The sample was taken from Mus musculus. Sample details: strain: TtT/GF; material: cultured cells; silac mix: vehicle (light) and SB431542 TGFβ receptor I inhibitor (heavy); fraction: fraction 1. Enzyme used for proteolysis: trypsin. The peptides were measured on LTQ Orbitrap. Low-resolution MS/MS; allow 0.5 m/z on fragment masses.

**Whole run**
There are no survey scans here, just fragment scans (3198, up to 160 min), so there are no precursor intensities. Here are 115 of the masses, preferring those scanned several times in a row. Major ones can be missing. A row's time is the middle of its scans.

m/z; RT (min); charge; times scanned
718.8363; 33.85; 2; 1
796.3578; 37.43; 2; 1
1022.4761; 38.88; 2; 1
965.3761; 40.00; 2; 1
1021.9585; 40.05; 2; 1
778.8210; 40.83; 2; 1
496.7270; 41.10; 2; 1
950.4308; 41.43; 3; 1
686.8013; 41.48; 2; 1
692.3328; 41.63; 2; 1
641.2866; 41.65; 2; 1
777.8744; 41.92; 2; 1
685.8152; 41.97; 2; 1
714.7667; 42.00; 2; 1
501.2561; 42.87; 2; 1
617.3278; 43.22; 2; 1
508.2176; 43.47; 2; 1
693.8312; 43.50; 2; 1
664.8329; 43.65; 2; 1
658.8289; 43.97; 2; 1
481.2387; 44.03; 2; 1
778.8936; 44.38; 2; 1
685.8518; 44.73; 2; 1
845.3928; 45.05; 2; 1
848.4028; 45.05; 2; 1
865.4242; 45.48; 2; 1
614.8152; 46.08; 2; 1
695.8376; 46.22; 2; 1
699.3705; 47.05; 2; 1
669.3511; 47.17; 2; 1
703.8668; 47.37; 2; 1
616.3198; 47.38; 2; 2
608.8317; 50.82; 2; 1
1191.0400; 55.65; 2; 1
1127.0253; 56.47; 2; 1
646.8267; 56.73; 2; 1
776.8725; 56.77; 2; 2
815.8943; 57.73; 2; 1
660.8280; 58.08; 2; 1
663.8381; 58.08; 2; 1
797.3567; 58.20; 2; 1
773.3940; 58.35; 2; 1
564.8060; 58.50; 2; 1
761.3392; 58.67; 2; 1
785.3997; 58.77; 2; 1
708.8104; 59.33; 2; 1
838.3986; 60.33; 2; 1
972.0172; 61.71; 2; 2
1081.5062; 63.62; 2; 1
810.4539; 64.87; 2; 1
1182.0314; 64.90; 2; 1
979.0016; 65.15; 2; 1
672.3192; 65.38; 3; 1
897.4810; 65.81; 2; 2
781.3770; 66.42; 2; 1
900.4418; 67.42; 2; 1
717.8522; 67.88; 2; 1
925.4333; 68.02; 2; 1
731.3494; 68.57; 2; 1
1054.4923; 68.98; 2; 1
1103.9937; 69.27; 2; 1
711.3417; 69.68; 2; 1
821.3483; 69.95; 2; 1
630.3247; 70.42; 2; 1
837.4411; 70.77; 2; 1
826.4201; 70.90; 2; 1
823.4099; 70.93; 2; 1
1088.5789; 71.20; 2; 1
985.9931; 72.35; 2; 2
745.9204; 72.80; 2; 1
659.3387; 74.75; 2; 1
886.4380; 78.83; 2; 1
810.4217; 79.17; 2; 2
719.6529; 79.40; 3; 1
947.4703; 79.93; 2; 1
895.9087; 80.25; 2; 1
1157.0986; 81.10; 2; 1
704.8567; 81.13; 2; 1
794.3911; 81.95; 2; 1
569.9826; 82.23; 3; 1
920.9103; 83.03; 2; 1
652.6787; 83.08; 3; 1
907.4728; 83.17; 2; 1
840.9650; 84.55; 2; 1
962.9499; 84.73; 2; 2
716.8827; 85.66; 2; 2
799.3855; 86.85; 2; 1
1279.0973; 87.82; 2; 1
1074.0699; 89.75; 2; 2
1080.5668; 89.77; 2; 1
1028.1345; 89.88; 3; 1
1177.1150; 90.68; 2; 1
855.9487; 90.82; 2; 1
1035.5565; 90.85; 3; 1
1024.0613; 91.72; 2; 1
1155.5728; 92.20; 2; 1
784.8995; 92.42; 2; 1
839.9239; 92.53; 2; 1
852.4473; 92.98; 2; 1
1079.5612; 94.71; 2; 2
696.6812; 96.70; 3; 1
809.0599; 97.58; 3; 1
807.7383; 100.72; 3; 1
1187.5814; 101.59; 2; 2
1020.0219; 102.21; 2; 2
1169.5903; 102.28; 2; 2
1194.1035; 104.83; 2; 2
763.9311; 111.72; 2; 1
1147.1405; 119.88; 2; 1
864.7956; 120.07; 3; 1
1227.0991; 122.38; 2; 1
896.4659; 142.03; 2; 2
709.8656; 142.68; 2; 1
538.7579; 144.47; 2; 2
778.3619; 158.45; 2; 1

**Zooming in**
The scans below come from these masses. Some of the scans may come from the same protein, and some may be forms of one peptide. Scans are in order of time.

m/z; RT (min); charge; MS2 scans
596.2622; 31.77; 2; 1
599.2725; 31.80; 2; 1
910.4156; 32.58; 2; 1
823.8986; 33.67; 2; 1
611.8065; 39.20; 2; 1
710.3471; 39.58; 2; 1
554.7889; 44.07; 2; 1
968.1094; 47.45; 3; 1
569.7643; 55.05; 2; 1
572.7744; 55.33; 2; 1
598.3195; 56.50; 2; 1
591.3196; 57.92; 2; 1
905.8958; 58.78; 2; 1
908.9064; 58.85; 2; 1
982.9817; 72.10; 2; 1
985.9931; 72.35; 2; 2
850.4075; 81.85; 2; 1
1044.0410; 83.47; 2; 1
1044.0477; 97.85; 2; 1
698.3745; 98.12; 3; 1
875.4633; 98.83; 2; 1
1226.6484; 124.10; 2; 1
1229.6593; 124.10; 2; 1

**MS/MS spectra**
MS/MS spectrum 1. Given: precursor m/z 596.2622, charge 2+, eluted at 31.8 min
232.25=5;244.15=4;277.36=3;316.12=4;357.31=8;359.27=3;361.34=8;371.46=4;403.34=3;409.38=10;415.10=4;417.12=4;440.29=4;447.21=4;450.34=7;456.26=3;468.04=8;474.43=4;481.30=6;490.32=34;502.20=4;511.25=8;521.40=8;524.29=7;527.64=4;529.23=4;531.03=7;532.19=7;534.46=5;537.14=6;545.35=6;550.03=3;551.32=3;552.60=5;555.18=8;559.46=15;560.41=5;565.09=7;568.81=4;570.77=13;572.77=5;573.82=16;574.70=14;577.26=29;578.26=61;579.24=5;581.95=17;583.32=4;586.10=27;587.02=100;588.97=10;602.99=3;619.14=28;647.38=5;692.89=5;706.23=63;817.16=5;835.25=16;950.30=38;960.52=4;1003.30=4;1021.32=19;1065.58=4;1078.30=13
Leading candidate: LGADESEEEGR (99%)
Interpreted peaks: 232.25 [y2 +GR] | 361.34 [y3 +E] | 490.32 [y4 +E] | 619.14 [y5 +E] | 706.23 [y6 +S] | 835.25 [y7 +E] | 950.30 [y8 +D] | 1021.32 [y9 +A] | 511.25 [y9++] | 1078.30 [y10 +G] | 357.31 [b4] | 409.38 [y7-H2O++] | 1003.30 [y9-H2O] | 468.04 [b5-H2O] | 555.18 [b6-H2O] | 587.02 [parent-H2O++]

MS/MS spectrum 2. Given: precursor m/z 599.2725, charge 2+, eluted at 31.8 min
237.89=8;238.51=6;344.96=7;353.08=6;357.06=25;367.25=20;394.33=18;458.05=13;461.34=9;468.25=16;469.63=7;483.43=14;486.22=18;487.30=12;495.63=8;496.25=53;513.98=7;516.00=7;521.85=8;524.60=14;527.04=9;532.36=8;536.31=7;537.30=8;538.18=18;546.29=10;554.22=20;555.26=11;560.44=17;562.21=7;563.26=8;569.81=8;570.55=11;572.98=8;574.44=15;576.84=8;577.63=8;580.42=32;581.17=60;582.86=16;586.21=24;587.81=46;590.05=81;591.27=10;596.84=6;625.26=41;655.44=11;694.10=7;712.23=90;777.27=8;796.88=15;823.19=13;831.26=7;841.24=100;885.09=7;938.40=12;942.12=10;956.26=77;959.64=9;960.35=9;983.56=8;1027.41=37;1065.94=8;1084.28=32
Against scan 1, the neutral mass is about 6.02 Da heavier. Shared peaks include scan 1's b4. Shifted by that mass: that scan's y2 to 237.89, y3 to 367.25, y4 to 496.25, y5 to 625.26, y6 to 712.23.
Leading candidate: LGADESEEEGR[+6.0201] (99%)
Interpreted peaks: 237.89 [y2 +GR[+6.0201]] | 367.25 [y3 +E] | 496.25 [y4 +E] | 625.26 [y5 +E] | 712.23 [y6 +S] | 841.24 [y7 +E] | 956.26 [y8 +D] | 1027.41 [y9 +A] | 1084.28 [y10 +G] | 357.06 [b4] | 486.22 [b5 +E] | 831.26 [b8 +SEE] | 960.35 [b9 +E] | 938.40 [y8-H2O] | 469.63 [y8-H2O++] | 468.25 [b5-H2O] | 590.05 [parent-H2O++]

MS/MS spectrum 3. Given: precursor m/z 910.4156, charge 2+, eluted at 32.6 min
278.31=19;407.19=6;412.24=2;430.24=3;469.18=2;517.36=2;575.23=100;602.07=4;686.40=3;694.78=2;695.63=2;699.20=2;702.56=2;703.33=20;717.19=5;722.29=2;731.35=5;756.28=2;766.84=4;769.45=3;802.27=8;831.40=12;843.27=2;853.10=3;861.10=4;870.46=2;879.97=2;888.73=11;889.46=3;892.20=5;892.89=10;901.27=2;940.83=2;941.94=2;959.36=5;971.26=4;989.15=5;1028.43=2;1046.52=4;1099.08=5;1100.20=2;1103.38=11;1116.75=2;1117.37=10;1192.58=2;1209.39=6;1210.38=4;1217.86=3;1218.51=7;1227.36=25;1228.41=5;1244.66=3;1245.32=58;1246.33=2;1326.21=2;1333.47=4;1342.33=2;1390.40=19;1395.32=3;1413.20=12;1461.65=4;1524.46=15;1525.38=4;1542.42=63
Leading candidate: SEAAAGDDGSQQQPAEPR[+6.0201] (99%)
Interpreted peaks: 407.19 [y3 +EPR[+6.0201]] | 575.23 [y5 +PA] | 703.33 [y6 +Q] | 831.40 [y7 +Q] | 959.36 [y8 +Q] | 1046.52 [y9 +S] | 1103.38 [y10 +G] | 1218.51 [y11 +D] | 1333.47 [y12 +D] | 1390.40 [y13 +G] | 1461.65 [y14 +A] | 731.35 [y14++] | 766.84 [y15++ +A] | 802.27 [y16++ +A] | 430.24 [b5] | 602.07 [b7 +GD] | 717.19 [b8 +D] | 861.10 [b10 +GS] | 989.15 [b11 +Q] | 1117.37 [b12 +Q] | 1245.32 [b13 +Q] | 1542.42 [b16 +PAE] | 1028.43 [y9-H2O] | 412.24 [b5-H2O] | 469.18 [b6-H2O] | 699.20 [b8-H2O] | 756.28 [b9-H2O] | 843.27 [b10-H2O] | 971.26 [b11-H2O] | 1227.36 [b13-H2O] | 1524.46 [b16-H2O] | 1246.33 [b13 M+1] | 1525.38 [b16-H2O M+1]

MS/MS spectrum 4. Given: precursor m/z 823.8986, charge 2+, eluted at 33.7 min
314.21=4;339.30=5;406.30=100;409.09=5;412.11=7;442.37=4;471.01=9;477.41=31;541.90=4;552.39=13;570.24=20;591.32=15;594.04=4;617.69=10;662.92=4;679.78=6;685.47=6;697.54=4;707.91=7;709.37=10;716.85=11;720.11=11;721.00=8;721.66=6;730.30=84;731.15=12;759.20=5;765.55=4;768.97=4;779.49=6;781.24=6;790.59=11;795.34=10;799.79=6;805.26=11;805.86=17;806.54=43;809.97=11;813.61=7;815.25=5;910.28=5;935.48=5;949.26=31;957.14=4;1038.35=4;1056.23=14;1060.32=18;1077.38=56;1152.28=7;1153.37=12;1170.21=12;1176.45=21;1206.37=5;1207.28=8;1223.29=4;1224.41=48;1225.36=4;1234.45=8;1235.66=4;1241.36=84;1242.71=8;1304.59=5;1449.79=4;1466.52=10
Leading candidate: VDQQVQDNENAPQR[+6.0201] (99%)
Interpreted peaks: 406.30 [y3 +PQR[+6.0201]] | 477.41 [y4 +A] | 591.32 [y5 +N] | 720.11 [y6 +E] | 949.26 [y8 +DN] | 1077.38 [y9 +Q] | 1176.45 [y10 +V] | 1304.59 [y11 +Q] | 716.85 [y12++ +Q] | 471.01 [b4] | 570.24 [b5 +V] | 1056.23 [b9] | 1170.21 [b10 +N] | 1241.36 [b11 +A] | 1466.52 [b13 +PQ] | 1060.32 [y9-NH3] | 552.39 [b5-H2O] | 795.34 [b7-H2O] | 910.28 [b8-NH3] | 1038.35 [b9-H2O] | 1152.28 [b10-H2O] | 1153.37 [b10-NH3] | 1223.29 [b11-H2O] | 1224.41 [b11-NH3] | 1225.36 [b11-NH3 M+1]

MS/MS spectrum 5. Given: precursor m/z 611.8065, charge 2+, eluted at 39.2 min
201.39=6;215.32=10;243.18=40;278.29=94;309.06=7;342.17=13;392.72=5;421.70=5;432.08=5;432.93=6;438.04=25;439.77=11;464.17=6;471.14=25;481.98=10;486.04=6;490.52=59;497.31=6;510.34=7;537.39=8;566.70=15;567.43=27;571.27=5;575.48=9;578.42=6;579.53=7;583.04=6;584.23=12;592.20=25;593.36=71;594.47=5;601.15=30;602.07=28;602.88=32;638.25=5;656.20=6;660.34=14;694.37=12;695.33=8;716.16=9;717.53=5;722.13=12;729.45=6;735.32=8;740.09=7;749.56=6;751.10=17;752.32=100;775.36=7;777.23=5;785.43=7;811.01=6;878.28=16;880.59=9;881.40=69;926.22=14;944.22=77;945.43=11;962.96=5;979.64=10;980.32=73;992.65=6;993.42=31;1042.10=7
Leading candidate: LEVEGQEQER[+6.0201] (99%)
Interpreted peaks: 438.04 [y3 +QER[+6.0201]] | 567.43 [y4 +E] | 752.32 [y6 +GQ] | 881.40 [y7 +E] | 980.32 [y8 +V] | 490.52 [y8++] | 243.18 [b2 +LE] | 342.17 [b3 +V] | 471.14 [b4 +E] | 656.20 [b6 +GQ] | 785.43 [b7 +E] | 735.32 [y6-NH3] | 510.34 [b5-H2O] | 638.25 [b6-H2O] | 602.88 [parent-H2O++]

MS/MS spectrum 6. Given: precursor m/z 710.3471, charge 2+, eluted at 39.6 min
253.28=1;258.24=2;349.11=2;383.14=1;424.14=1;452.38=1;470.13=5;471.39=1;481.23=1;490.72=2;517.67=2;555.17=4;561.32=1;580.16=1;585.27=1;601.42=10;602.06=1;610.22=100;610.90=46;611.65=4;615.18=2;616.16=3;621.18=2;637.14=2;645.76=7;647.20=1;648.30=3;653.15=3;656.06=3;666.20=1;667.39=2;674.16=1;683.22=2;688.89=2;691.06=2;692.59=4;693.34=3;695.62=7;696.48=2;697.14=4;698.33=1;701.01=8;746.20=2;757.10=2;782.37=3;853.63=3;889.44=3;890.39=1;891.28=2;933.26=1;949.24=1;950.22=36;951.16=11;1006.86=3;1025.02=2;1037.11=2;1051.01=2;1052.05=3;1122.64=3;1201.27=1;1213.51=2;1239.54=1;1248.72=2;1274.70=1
Leading candidate: AEPATPAEAAQSDR[+6.0201] (99%)
Interpreted peaks: 653.15 [y6] | 782.37 [y7 +E] | 950.22 [y9 +PA] | 1122.64 [y11 +AT] | 610.22 [y12++ +P] | 470.13 [b5] | 601.42 [y12-H2O++] | 891.28 [b10-H2O] | 951.16 [y9 M+1]

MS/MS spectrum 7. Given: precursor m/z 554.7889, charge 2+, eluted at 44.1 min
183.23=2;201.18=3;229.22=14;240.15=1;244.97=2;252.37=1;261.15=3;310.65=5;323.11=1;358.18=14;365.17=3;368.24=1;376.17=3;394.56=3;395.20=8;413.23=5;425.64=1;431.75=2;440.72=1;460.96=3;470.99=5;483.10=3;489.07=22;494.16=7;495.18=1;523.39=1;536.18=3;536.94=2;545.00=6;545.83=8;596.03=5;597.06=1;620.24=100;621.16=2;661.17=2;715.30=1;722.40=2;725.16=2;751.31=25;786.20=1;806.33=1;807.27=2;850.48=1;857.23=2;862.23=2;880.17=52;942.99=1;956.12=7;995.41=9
Leading candidate: IDEMPEAAVK[+6.0201] (99%)
Interpreted peaks: 620.24 [y6] | 310.65 [y6++] | 751.31 [y7 +M] | 880.17 [y8 +E] | 995.41 [y9 +D] | 229.22 [b2 +ID] | 358.18 [b3 +E] | 489.07 [b4 +M] | 862.23 [y8-H2O] | 431.75 [y8-H2O++] | 470.99 [b4-H2O] | 201.18 [a2] | 545.83 [parent-H2O++] | 621.16 [y6 M+1]

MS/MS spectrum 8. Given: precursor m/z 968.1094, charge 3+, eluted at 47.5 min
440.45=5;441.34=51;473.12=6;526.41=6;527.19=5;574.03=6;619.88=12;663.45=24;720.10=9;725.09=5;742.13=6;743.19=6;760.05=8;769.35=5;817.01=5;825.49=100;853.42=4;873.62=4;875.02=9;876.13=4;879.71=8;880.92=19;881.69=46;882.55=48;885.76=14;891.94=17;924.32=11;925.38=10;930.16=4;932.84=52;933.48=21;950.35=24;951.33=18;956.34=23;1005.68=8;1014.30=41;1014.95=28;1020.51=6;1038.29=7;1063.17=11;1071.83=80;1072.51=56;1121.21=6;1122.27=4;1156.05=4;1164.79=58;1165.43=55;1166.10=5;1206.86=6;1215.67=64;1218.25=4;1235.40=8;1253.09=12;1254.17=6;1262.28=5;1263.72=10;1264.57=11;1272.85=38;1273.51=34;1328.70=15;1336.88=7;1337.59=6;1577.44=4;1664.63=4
Leading candidate: NDQDTWDYTNPNLSGQGDPGSNPNK[+6.0201]R[+6.0201] (99%)
Interpreted peaks: 526.41 [y4] | 881.69 [y8] | 441.34 [y8++] | 619.88 [y12++] | 663.45 [y13++ +S] | 720.10 [y14++ +L] | 825.49 [y16++ +PN] | 882.55 [y17++ +N] | 932.84 [y18++ +T] | 1014.30 [y19++ +Y] | 1071.83 [y20++ +D] | 1164.79 [y21++ +W] | 1215.67 [y22++ +T] | 1272.85 [y23++ +D] | 891.94 [y24+++ +Q] | 930.16 [y25+++ +D] | 473.12 [b4] | 574.03 [b5 +T] | 1038.29 [b8 +WDY] | 1664.63 [b14] | 873.62 [y17-H2O++] | 1005.68 [y19-H2O++] | 1063.17 [y20-H2O++] | 1156.05 [y21-H2O++] | 742.13 [b6-H2O] | 1020.51 [b8-H2O] | 1235.40 [b10-H2O] | 1264.57 [y23-NH3++ or y23-H2O++]

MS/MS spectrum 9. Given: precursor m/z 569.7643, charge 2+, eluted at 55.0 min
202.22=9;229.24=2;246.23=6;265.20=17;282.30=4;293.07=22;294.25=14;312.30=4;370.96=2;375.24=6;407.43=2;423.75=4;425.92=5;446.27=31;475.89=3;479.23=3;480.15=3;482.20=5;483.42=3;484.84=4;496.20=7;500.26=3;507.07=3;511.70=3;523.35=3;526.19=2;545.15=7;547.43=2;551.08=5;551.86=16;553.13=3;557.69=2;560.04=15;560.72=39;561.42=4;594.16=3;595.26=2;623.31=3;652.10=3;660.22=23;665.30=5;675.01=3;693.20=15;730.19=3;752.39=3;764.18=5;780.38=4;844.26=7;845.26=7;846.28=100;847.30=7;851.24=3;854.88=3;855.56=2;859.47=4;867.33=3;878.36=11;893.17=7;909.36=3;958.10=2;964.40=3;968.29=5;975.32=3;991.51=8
Leading candidate: YEWDVAEAR (99%)
Interpreted peaks: 246.23 [y2 +AR] | 375.24 [y3 +E] | 446.27 [y4 +A] | 545.15 [y5 +V] | 660.22 [y6 +D] | 846.28 [y7 +W] | 975.32 [y8 +E] | 293.07 [b2 +YE] | 594.16 [b4 +WD] | 693.20 [b5 +V] | 764.18 [b6 +A] | 893.17 [b7 +E] | 964.40 [b8 +A] | 265.20 [a2] | 560.72 [parent-H2O++] | 847.30 [y7 M+1]

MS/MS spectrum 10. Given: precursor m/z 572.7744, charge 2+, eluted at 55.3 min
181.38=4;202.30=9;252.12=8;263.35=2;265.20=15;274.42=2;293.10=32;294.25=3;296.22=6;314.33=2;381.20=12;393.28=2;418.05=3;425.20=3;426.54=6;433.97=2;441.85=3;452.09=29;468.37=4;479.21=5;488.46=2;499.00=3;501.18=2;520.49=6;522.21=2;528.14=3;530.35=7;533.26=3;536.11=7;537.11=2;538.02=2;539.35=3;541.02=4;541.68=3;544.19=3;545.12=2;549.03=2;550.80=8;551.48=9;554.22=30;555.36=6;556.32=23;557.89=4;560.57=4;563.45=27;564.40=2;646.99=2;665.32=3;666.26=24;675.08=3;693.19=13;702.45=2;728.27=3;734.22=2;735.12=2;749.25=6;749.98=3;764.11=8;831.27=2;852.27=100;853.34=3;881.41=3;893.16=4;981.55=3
Relative to scan 9, the neutral mass is about 6.02 Da heavier. Shared peaks include that scan's b2, b5, b6 and b7. Moved by the same mass: scan 9's y2 to 252.12, y3 to 381.20, y4 to 452.09, y5 to 551.48, y6 to 666.26.
Leading candidate: YEWDVAEAR[+6.0201] (99%)
Interpreted peaks: 252.12 [y2 +AR[+6.0201]] | 381.20 [y3 +E] | 452.09 [y4 +A] | 551.48 [y5 +V] | 666.26 [y6 +D] | 852.27 [y7 +W] | 981.55 [y8 +E] | 293.10 [b2 +YE] | 479.21 [b3 +W] | 693.19 [b5 +DV] | 764.11 [b6 +A] | 893.16 [b7 +E] | 533.26 [y5-H2O] | 265.20 [a2] | 563.45 [parent-H2O++] | 853.34 [y7 M+1]

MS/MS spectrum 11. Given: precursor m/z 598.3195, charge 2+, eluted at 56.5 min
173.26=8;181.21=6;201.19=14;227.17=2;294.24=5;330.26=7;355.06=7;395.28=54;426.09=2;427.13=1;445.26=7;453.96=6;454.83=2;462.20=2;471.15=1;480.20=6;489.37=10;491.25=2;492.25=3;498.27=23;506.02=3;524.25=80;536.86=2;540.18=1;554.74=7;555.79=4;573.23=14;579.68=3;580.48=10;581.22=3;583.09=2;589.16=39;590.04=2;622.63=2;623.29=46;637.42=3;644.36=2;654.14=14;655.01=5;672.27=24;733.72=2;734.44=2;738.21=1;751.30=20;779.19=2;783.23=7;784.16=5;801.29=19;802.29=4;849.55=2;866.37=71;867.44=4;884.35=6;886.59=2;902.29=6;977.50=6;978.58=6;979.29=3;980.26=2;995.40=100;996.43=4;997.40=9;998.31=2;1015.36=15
Leading candidate: SLEDQVETLR[+6.0201] (99%)
Interpreted peaks: 181.21 [y1 +R[+6.0201]] | 294.24 [y2 +L] | 395.28 [y3 +T] | 524.25 [y4 +E] | 623.29 [y5 +V] | 751.30 [y6 +Q] | 866.37 [y7 +D] | 995.40 [y8 +E] | 498.27 [y8++] | 554.74 [y9++ +L] | 201.19 [b2 +SL] | 330.26 [b3 +E] | 445.26 [b4 +D] | 573.23 [b5 +Q] | 672.27 [b6 +V] | 801.29 [b7 +E] | 902.29 [b8 +T] | 1015.36 [b9 +L] | 734.44 [y6-NH3] | 977.50 [y8-H2O] | 489.37 [y8-H2O++] | 654.14 [b6-H2O] | 783.23 [b7-H2O] | 884.35 [b8-H2O] | 997.40 [b9-H2O] | 173.26 [a2] | 589.16 [parent-H2O++] | 655.01 [b6-H2O M+1] | 802.29 [b7 M+1] | 867.44 [y7 M+1] | 996.43 [y8 M+1]

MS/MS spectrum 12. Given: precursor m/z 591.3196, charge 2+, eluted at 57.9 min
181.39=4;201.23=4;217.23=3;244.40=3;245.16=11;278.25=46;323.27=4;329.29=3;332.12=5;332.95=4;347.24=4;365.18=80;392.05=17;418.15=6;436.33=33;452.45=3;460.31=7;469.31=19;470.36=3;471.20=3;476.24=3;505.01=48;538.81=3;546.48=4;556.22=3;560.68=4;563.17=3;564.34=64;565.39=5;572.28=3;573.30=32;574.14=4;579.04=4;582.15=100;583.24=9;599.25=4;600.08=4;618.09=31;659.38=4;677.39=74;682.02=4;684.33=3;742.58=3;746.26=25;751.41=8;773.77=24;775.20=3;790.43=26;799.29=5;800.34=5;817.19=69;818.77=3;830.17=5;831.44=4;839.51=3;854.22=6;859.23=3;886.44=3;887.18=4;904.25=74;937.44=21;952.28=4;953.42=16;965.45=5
Leading candidate: DEFLIQASPR[+6.0201] (99%)
Interpreted peaks: 278.25 [y2 +PR[+6.0201]] | 365.18 [y3 +S] | 436.33 [y4 +A] | 564.34 [y5 +Q] | 677.39 [y6 +I] | 790.43 [y7 +L] | 937.44 [y8 +F] | 469.31 [y8++] | 245.16 [b2 +DE] | 392.05 [b3 +F] | 505.01 [b4 +L] | 618.09 [b5 +I] | 746.26 [b6 +Q] | 817.19 [b7 +A] | 904.25 [b8 +S] | 418.15 [y4-H2O] | 659.38 [y6-H2O] | 799.29 [b7-H2O] | 800.34 [b7-NH3] | 886.44 [b8-H2O] | 582.15 [parent-H2O++] | 565.39 [y5 M+1]

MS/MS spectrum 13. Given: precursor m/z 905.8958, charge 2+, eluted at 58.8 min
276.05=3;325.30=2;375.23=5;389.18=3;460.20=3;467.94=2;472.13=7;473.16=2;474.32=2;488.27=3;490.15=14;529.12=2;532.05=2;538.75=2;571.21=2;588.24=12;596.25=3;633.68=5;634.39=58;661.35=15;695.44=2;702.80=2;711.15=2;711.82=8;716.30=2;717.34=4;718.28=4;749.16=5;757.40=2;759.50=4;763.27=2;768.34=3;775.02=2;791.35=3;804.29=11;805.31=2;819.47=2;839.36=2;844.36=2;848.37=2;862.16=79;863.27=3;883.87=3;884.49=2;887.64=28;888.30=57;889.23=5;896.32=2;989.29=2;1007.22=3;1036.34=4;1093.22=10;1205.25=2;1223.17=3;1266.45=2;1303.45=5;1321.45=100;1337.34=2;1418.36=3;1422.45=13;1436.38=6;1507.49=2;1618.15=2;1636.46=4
Leading candidate: DC[+57.0215]LTPMGMTSENVAER (99%)
Interpreted peaks: 375.23 [y3 +AER] | 474.32 [y4 +V] | 588.24 [y5 +N] | 717.34 [y6 +E] | 804.29 [y7 +S] | 1036.34 [y9 +MT] | 1093.22 [y10 +G] | 1321.45 [y12 +PM] | 661.35 [y12++] | 1422.45 [y13 +T] | 711.82 [y13++] | 768.34 [y14++ +L] | 276.05 [b2 +DC[+57.0215]] | 389.18 [b3 +L] | 490.15 [b4 +T] | 775.02 [b7 +PMG] | 1007.22 [b9 +MT] | 1223.17 [b11 +SE] | 1337.34 [b12 +N] | 1436.38 [b13 +V] | 1507.49 [b14 +A] | 1636.46 [b15 +E] | 571.21 [y5-NH3] | 1303.45 [y12-H2O] | 472.13 [b4-H2O] | 989.29 [b9-H2O] | 1418.36 [b13-H2O] | 888.30 [b8-H2O or y8-NH3] | 473.16 [b4-H2O M+1] | 805.31 [y7 M+1]

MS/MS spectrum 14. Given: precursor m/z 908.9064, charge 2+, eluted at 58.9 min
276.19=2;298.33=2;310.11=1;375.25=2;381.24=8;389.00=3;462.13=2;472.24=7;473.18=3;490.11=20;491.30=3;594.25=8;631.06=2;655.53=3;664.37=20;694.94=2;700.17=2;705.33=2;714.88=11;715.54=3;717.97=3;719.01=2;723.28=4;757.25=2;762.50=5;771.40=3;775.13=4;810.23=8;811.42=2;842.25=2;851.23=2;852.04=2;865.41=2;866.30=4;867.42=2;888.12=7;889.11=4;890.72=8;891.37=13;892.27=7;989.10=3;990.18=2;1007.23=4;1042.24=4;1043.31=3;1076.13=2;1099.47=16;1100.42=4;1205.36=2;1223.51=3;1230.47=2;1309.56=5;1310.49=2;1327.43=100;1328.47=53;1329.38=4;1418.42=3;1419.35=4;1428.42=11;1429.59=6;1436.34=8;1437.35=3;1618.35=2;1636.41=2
Compared with scan 13, the neutral mass is about 6.02 Da heavier. Shared peaks include scan 13's b3, b4, b7, b9, b11, b13 and b15. Moved by the same mass: scan 13's y3 to 381.24, y5 to 594.25, y6 to 723.28, y7 to 810.23, y9 to 1042.24.
Leading candidate: DC[+57.0215]LTPMGMTSENVAER[+6.0201] (99%)
Interpreted peaks: 310.11 [y2 +ER[+6.0201]] | 381.24 [y3 +A] | 594.25 [y5 +NV] | 723.28 [y6 +E] | 810.23 [y7 +S] | 1042.24 [y9 +MT] | 1099.47 [y10 +G] | 1327.43 [y12 +PM] | 664.37 [y12++] | 1428.42 [y13 +T] | 714.88 [y13++] | 771.40 [y14++ +L] | 389.00 [b3 +DC[+57.0215]L] | 490.11 [b4 +T] | 717.97 [b6 +PM] | 775.13 [b7 +G] | 1007.23 [b9 +MT] | 1223.51 [b11 +SE] | 1436.34 [b13 +NV] | 1636.41 [b15 +AE] | 700.17 [b6-H2O] | 888.12 [b8-H2O] | 989.10 [b9-H2O] | 1205.36 [b11-H2O] | 1418.42 [b13-H2O] | 1419.35 [b13-NH3] | 491.30 [b4 M+1] | 719.01 [b6 M+1] | 811.42 [y7 M+1] | 889.11 [b8-H2O M+1] | 990.18 [b9-H2O M+1] | 1043.31 [y9 M+1] | 1100.42 [y10 M+1] | 1328.47 [y12 M+1] | 1429.59 [y13 M+1] | 1437.35 [b13 M+1]

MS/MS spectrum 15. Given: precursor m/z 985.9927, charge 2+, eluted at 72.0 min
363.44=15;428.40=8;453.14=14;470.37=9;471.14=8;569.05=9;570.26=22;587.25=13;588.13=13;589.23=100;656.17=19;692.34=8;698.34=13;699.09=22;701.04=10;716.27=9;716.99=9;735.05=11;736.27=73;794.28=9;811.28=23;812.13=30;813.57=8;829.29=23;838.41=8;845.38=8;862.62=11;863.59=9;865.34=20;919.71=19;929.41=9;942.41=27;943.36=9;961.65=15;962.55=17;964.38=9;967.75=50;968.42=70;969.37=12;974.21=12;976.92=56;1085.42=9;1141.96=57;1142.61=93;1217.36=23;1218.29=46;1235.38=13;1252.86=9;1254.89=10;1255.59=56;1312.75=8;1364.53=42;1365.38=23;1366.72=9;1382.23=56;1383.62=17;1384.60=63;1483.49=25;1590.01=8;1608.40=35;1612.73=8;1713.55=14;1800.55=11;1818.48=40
Leading candidate: QETEVELYNEFPEPIK[+6.0201] (99%)
Interpreted peaks: 589.23 [y5] | 736.27 [y6 +F] | 865.34 [y7 +E] | 1142.61 [y9 +YN] | 1255.59 [y10 +L] | 1384.60 [y11 +E] | 1483.49 [y12 +V] | 1612.73 [y13 +E] | 1713.55 [y14 +T] | 587.25 [b5] | 716.27 [b6 +E] | 829.29 [b7 +L] | 1235.38 [b10 +YNE] | 1382.23 [b11 +F] | 1608.40 [b13 +PE] | 1818.48 [b15 +PI] | 569.05 [b5-H2O] | 570.26 [b5-NH3] | 698.34 [b6-H2O] | 699.09 [b6-NH3] | 811.28 [b7-H2O] | 812.13 [b7-NH3] | 974.21 [b8-H2O] | 1217.36 [b10-H2O] | 1218.29 [b10-NH3] | 1364.53 [b11-H2O] | 964.38 [a8] | 976.92 [parent-H2O++] | 1365.38 [b11-H2O M+1]

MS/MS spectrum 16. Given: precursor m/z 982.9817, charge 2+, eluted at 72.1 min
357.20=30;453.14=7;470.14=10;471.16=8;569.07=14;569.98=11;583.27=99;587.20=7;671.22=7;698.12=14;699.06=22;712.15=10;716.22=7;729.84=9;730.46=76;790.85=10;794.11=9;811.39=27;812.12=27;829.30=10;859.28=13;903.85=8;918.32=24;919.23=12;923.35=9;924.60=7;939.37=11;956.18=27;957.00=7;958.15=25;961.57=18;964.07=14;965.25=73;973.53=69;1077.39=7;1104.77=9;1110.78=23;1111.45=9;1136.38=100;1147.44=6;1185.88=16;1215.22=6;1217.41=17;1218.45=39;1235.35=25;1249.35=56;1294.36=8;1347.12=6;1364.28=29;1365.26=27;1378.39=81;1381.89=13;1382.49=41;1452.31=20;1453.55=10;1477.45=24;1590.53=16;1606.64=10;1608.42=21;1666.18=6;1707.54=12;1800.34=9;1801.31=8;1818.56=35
Against scan 15, the neutral mass is about 6.02 Da lighter. Recurring here: scan 15's b5, b6, b7, b10, b11, b13 and b15. Moved by the same mass: scan 15's y5 to 583.27, y6 to 730.46, y7 to 859.28, y9 to 1136.38, y10 to 1249.35.
Leading candidate: QETEVELYNEFPEPIK (99%)
Interpreted peaks: 357.20 [y3 +PIK] | 583.27 [y5 +PE] | 730.46 [y6 +F] | 859.28 [y7 +E] | 1136.38 [y9 +YN] | 1249.35 [y10 +L] | 1378.39 [y11 +E] | 1477.45 [y12 +V] | 1606.64 [y13 +E] | 1707.54 [y14 +T] | 587.20 [b5] | 716.22 [b6 +E] | 829.30 [b7 +L] | 1235.35 [b10 +YNE] | 1382.49 [b11 +F] | 1608.42 [b13 +PE] | 1818.56 [b15 +PI] | 712.15 [y6-H2O] | 470.14 [b4-H2O] | 569.07 [b5-H2O] | 698.12 [b6-H2O] | 699.06 [b6-NH3] | 811.39 [b7-H2O] | 812.12 [b7-NH3] | 1217.41 [b10-H2O] | 1364.28 [b11-H2O] | 1590.53 [b13-H2O] | 1365.26 [b11-H2O M+1]

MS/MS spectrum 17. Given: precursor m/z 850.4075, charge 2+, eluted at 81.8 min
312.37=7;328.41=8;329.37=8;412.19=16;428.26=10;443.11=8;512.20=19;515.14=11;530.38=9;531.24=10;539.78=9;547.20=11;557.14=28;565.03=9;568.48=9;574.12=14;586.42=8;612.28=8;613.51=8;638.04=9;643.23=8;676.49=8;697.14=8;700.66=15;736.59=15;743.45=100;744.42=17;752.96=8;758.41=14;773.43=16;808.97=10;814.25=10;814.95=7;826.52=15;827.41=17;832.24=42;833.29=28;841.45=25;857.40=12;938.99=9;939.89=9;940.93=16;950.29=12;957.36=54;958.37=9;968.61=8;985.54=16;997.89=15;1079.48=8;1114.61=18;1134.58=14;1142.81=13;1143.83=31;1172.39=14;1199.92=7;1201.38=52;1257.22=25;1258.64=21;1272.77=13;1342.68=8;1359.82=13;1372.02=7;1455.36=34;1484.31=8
Leading candidate: ALDQASEEIWNDFR[+6.0201] (99%)
Interpreted peaks: 328.41 [y2 +FR[+6.0201]] | 443.11 [y3 +D] | 557.14 [y4 +N] | 743.45 [y5 +W] | 985.54 [y7 +EI] | 1114.61 [y8 +E] | 1201.38 [y9 +S] | 1272.77 [y10 +A] | 758.41 [y12++ +DQ] | 814.95 [y13++ +L] | 428.26 [b4] | 586.42 [b6 +AS] | 957.36 [b9 +EEI] | 968.61 [y7-NH3] | 697.14 [b7-H2O] | 827.41 [b8-NH3] | 841.45 [parent-H2O++] | 744.42 [y5 M+1] | 958.37 [b9 M+1]

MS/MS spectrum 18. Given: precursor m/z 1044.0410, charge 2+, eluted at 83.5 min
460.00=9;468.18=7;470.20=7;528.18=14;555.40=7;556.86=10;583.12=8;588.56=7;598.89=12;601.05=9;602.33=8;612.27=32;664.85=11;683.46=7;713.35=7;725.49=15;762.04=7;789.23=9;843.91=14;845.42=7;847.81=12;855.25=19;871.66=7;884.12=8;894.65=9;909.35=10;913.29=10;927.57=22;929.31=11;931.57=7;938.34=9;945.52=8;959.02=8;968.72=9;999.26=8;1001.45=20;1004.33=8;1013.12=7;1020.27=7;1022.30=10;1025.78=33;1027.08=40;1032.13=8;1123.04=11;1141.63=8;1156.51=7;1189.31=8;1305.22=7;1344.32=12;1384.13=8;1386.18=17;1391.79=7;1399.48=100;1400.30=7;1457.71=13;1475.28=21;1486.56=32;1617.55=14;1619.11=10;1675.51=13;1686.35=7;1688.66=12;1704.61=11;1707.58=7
Leading candidate: VVALSMSPVDDTFISGSLDK[+6.0201] (99%)
Interpreted peaks: 468.18 [y4] | 612.27 [y6 +SG] | 602.33 [y11++] | 1399.48 [y13 +PV] | 1486.56 [y14 +S] | 1617.55 [y15 +M] | 1704.61 [y16 +S] | 909.35 [y17++ +L] | 470.20 [b5] | 601.05 [b6 +M] | 884.12 [b9 +SPV] | 999.26 [b10 +D] | 855.25 [y8-NH3] | 843.91 [y16-H2O++] | 583.12 [b6-H2O] | 1457.71 [b14-H2O] | 1688.66 [b17-H2O] | 1400.30 [y13 M+1]

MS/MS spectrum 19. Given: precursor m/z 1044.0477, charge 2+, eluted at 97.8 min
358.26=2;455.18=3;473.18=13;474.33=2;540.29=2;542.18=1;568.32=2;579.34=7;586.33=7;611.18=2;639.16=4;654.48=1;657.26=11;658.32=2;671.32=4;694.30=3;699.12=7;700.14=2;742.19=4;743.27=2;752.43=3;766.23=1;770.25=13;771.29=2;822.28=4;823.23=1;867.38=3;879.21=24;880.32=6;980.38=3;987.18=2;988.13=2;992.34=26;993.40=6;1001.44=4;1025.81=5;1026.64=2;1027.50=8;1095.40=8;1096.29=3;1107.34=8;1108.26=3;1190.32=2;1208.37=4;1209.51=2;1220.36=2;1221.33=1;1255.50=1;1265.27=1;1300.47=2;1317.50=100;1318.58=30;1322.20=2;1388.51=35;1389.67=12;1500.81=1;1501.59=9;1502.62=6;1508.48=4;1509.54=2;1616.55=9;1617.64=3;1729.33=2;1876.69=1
Leading candidate: LPFLDIAPLDIGGADQEFR (99%)
Interpreted peaks: 694.30 [y5] | 822.28 [y7 +GA] | 879.21 [y8 +G] | 992.34 [y9 +I] | 1107.34 [y10 +D] | 1220.36 [y11 +L] | 1317.50 [y12 +P] | 1388.51 [y13 +A] | 1501.59 [y14 +I] | 1616.55 [y15 +D] | 586.33 [b5] | 699.12 [b6 +I] | 770.25 [b7 +A] | 867.38 [b8 +P] | 980.38 [b9 +L] | 1095.40 [b10 +D] | 671.32 [a6] | 700.14 [b6 M+1] | 771.29 [b7 M+1] | 823.23 [y7 M+1] | 880.32 [y8 M+1] | 993.40 [y9 M+1] | 1096.29 [b10 M+1] | 1108.26 [y10 M+1] | 1221.33 [y11 M+1] | 1318.58 [y12 M+1] | 1389.67 [y13 M+1] | 1502.62 [y14 M+1] | 1617.64 [y15 M+1]

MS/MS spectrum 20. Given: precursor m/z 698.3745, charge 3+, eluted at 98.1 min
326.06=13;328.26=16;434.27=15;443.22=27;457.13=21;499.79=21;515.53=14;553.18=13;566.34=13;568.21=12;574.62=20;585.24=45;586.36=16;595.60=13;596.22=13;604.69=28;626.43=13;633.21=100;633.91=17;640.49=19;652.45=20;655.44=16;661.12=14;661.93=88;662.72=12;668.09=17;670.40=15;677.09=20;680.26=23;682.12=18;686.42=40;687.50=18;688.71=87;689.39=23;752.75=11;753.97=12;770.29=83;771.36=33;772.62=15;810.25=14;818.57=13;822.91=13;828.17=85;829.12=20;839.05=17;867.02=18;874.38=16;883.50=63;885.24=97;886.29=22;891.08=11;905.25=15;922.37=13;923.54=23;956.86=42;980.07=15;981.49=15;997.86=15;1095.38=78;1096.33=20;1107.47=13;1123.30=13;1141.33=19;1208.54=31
Against scan 19, this peptide measures about 6.02 Da heavier. Recurring here: that scan's b7 and b10. Moved by the same mass: that scan's y7 to 828.17, y8 to 885.24.
Leading candidate: LPFLDIAPLDIGGADQEFR[+6.0201] (99%)
Interpreted peaks: 328.26 [y2 +FR[+6.0201]] | 457.13 [y3 +E] | 585.24 [y4 +Q] | 828.17 [y7 +GAD] | 885.24 [y8 +G] | 499.79 [y9++ +I] | 770.29 [b7] | 1095.38 [b10 +PLD] | 1208.54 [b11 +I] | 633.21 [b12++ +G] | 661.93 [b13++ +G] | 883.50 [b17++] | 956.86 [b18++ +F] | 443.22 [y8++ or a4] | 568.21 [b5-H2O or y4-NH3] | 604.69 [b11++ or y11-H2O++] | 586.36 [y4 M+1] | 829.12 [y7 M+1] | 886.29 [y8 M+1] | 1096.33 [b10 M+1]

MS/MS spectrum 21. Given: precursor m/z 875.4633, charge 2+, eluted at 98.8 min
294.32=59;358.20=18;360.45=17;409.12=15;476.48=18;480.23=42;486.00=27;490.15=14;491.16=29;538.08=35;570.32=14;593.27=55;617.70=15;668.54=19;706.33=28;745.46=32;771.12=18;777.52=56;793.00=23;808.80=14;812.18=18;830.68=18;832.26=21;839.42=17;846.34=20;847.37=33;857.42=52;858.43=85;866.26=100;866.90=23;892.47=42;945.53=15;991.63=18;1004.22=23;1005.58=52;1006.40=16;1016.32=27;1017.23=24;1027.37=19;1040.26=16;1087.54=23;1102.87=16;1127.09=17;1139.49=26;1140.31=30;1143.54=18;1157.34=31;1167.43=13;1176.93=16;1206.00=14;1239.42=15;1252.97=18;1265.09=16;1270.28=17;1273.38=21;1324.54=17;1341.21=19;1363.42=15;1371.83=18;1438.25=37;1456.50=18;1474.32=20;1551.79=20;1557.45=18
Leading candidate: QEEVC[+57.0215]VIDALLADIR[+6.0201] (99%)
Interpreted peaks: 294.32 [y2 +IR[+6.0201]] | 409.12 [y3 +D] | 480.23 [y4 +A] | 593.27 [y5 +L] | 706.33 [y6 +L] | 777.52 [y7 +A] | 892.47 [y8 +D] | 1005.58 [y9 +I] | 486.00 [b4] | 745.46 [b6 +C[+57.0215]V] | 858.43 [b7 +I] | 1157.34 [b10 +DAL] | 1456.50 [b13 +LAD] | 1087.54 [y10-NH3] | 1027.37 [b9-NH3] | 1139.49 [b10-H2O] | 1324.54 [b12-NH3] | 1551.79 [b14-H2O] | 866.26 [parent-H2O++] | 1006.40 [y9 M+1]

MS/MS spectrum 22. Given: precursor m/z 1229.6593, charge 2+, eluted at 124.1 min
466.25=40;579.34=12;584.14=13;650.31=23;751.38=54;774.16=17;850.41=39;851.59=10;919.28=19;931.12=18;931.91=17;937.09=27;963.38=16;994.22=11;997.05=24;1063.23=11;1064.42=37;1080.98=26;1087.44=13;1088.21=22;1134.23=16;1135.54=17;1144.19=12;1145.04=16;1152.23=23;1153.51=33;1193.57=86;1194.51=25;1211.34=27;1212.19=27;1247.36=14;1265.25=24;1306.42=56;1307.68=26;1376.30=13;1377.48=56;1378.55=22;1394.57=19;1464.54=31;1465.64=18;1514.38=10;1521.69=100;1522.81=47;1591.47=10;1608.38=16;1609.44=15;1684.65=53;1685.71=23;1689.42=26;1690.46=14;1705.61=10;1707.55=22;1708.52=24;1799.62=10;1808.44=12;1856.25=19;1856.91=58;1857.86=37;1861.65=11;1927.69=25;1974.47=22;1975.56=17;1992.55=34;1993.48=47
Leading candidate: AVSDASAGDYGSAIETLVTAISLIK[+6.0201] (99%)
Interpreted peaks: 466.25 [y4] | 579.34 [y5 +I] | 650.31 [y6 +A] | 751.38 [y7 +T] | 850.41 [y8 +V] | 963.38 [y9 +L] | 1064.42 [y10 +T] | 1193.57 [y11 +E] | 1306.42 [y12 +I] | 1377.48 [y13 +A] | 1464.54 [y14 +S] | 1521.69 [y15 +G] | 1684.65 [y16 +Y] | 1799.62 [y17 +D] | 1856.91 [y18 +G] | 1927.69 [y19 +A] | 774.16 [b9] | 937.09 [b10 +Y] | 994.22 [b11 +G] | 1080.98 [b12 +S] | 1152.23 [b13 +A] | 1265.25 [b14 +I] | 1394.57 [b15 +E] | 1608.38 [b17 +TL] | 1707.55 [b18 +V] | 1808.44 [b19 +T] | 1992.55 [b21 +AI] | 1135.54 [y23-H2O++] | 584.14 [b7-H2O] | 919.28 [b10-H2O] | 1063.23 [b12-H2O] | 1134.23 [b13-H2O] | 1247.36 [b14-H2O] | 1376.30 [b15-H2O] | 1689.42 [b18-H2O] | 1861.65 [b20-H2O] | 851.59 [y8 M+1] | 1194.51 [y11 M+1] | 1378.55 [y13 M+1] | 1465.64 [y14 M+1] | 1522.81 [y15 M+1] | 1609.44 [b17 M+1] | 1685.71 [y16 M+1] | 1690.46 [b18-H2O M+1] | 1708.52 [b18 M+1] | 1857.86 [y18 M+1] | 1993.48 [b21 M+1]

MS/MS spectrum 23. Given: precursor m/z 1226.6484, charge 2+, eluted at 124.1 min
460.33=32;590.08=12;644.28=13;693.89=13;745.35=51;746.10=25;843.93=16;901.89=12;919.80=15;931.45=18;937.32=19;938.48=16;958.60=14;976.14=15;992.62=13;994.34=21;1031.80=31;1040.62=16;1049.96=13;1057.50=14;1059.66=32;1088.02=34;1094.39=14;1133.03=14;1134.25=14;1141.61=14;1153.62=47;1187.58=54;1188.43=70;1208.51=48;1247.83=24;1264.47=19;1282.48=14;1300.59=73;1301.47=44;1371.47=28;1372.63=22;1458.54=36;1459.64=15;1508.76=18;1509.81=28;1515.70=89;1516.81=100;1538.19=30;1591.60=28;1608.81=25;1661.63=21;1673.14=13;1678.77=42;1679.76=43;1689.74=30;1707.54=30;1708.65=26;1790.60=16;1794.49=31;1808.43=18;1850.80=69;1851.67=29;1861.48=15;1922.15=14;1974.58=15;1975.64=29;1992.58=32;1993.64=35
Compared with scan 22, the neutral mass is about 6.02 Da lighter. Shared peaks include that scan's b10, b11 and b18. Moved by the same mass: scan 22's y6 to 644.28, y7 to 745.35, y11 to 1187.58, y12 to 1300.59, y14 to 1458.54.
Leading candidate: AVSDASAGDYGSAIETLVTAISLIK (99%)
Interpreted peaks: 644.28 [y6] | 745.35 [y7 +T] | 1187.58 [y11] | 1300.59 [y12 +I] | 1458.54 [y14 +SA] | 1515.70 [y15 +G] | 1678.77 [y16 +Y] | 1850.80 [y18 +GD] | 1040.62 [y21++ +ASA] | 1141.61 [y23++ +SD] | 937.32 [b10] | 994.34 [b11 +G] | 1707.54 [b18] | 976.14 [b11-H2O] | 1134.25 [b13-H2O] | 1790.60 [b19-H2O] | 1301.47 [y12 M+1] | 1459.64 [y14 M+1] | 1516.81 [y15 M+1] | 1679.76 [y16 M+1] | 1708.65 [b18 M+1] | 1851.67 [y18 M+1]

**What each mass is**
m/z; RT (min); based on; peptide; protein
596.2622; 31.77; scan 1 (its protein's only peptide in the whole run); LGADESEEEGR; Nrdc (rests on one peptide)
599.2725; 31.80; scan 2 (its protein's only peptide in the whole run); LGADESEEEGR[+6.0201]; Nrdc (rests on one peptide)
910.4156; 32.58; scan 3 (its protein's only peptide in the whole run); SEAAAGDDGSQQQPAEPR[+6.0201]; Myef2 (rests on one peptide)
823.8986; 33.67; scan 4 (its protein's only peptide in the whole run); VDQQVQDNENAPQR[+6.0201]; Mki67 (rests on one peptide)
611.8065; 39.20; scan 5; LEVEGQEQER[+6.0201]; Cald1
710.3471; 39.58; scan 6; AEPATPAEAAQSDR[+6.0201]; Mybbp1a
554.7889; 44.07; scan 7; IDEMPEAAVK[+6.0201]; Hdgf
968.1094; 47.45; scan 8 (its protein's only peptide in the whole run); NDQDTWDYTNPNLSGQGDPGSNPNK[+6.0201]R[+6.0201]; Hnrnpl (rests on one peptide)
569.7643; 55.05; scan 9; YEWDVAEAR; Eef2
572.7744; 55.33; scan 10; YEWDVAEAR[+6.0201]; Eef2
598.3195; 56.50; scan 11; SLEDQVETLR[+6.0201]; Prkcsh
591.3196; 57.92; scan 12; DEFLIQASPR[+6.0201]; Rab7a
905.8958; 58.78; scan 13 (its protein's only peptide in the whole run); DC[+57.0215]LTPMGMTSENVAER; Acaa1a (rests on one peptide)
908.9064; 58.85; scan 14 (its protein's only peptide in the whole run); DC[+57.0215]LTPMGMTSENVAER[+6.0201]; Acaa1a (rests on one peptide)
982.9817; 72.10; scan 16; QETEVELYNEFPEPIK; Rab7a
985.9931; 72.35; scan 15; QETEVELYNEFPEPIK[+6.0201]; Rab7a
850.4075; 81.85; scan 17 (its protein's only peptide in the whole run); ALDQASEEIWNDFR[+6.0201]; Metap2 (rests on one peptide)
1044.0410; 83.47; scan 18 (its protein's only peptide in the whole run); VVALSMSPVDDTFISGSLDK[+6.0201]; Wdr82 (rests on one peptide)
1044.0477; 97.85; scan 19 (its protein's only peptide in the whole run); LPFLDIAPLDIGGADQEFR; Col1a2 (rests on one peptide)
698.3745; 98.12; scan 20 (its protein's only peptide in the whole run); LPFLDIAPLDIGGADQEFR[+6.0201]; Col1a2 (rests on one peptide)
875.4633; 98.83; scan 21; QEEVC[+57.0215]VIDALLADIR[+6.0201]; Inf2
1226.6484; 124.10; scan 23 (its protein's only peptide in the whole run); AVSDASAGDYGSAIETLVTAISLIK; Cpsf6 (rests on one peptide)
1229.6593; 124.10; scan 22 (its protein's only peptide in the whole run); AVSDASAGDYGSAIETLVTAISLIK[+6.0201]; Cpsf6 (rests on one peptide)

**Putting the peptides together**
- Scans 12, 15 and 16: 2 peptides of Ras-related protein Rab-7a (Rab7a, P51150). These scans cover residues 104-113 and 176-191 of its 207 residues.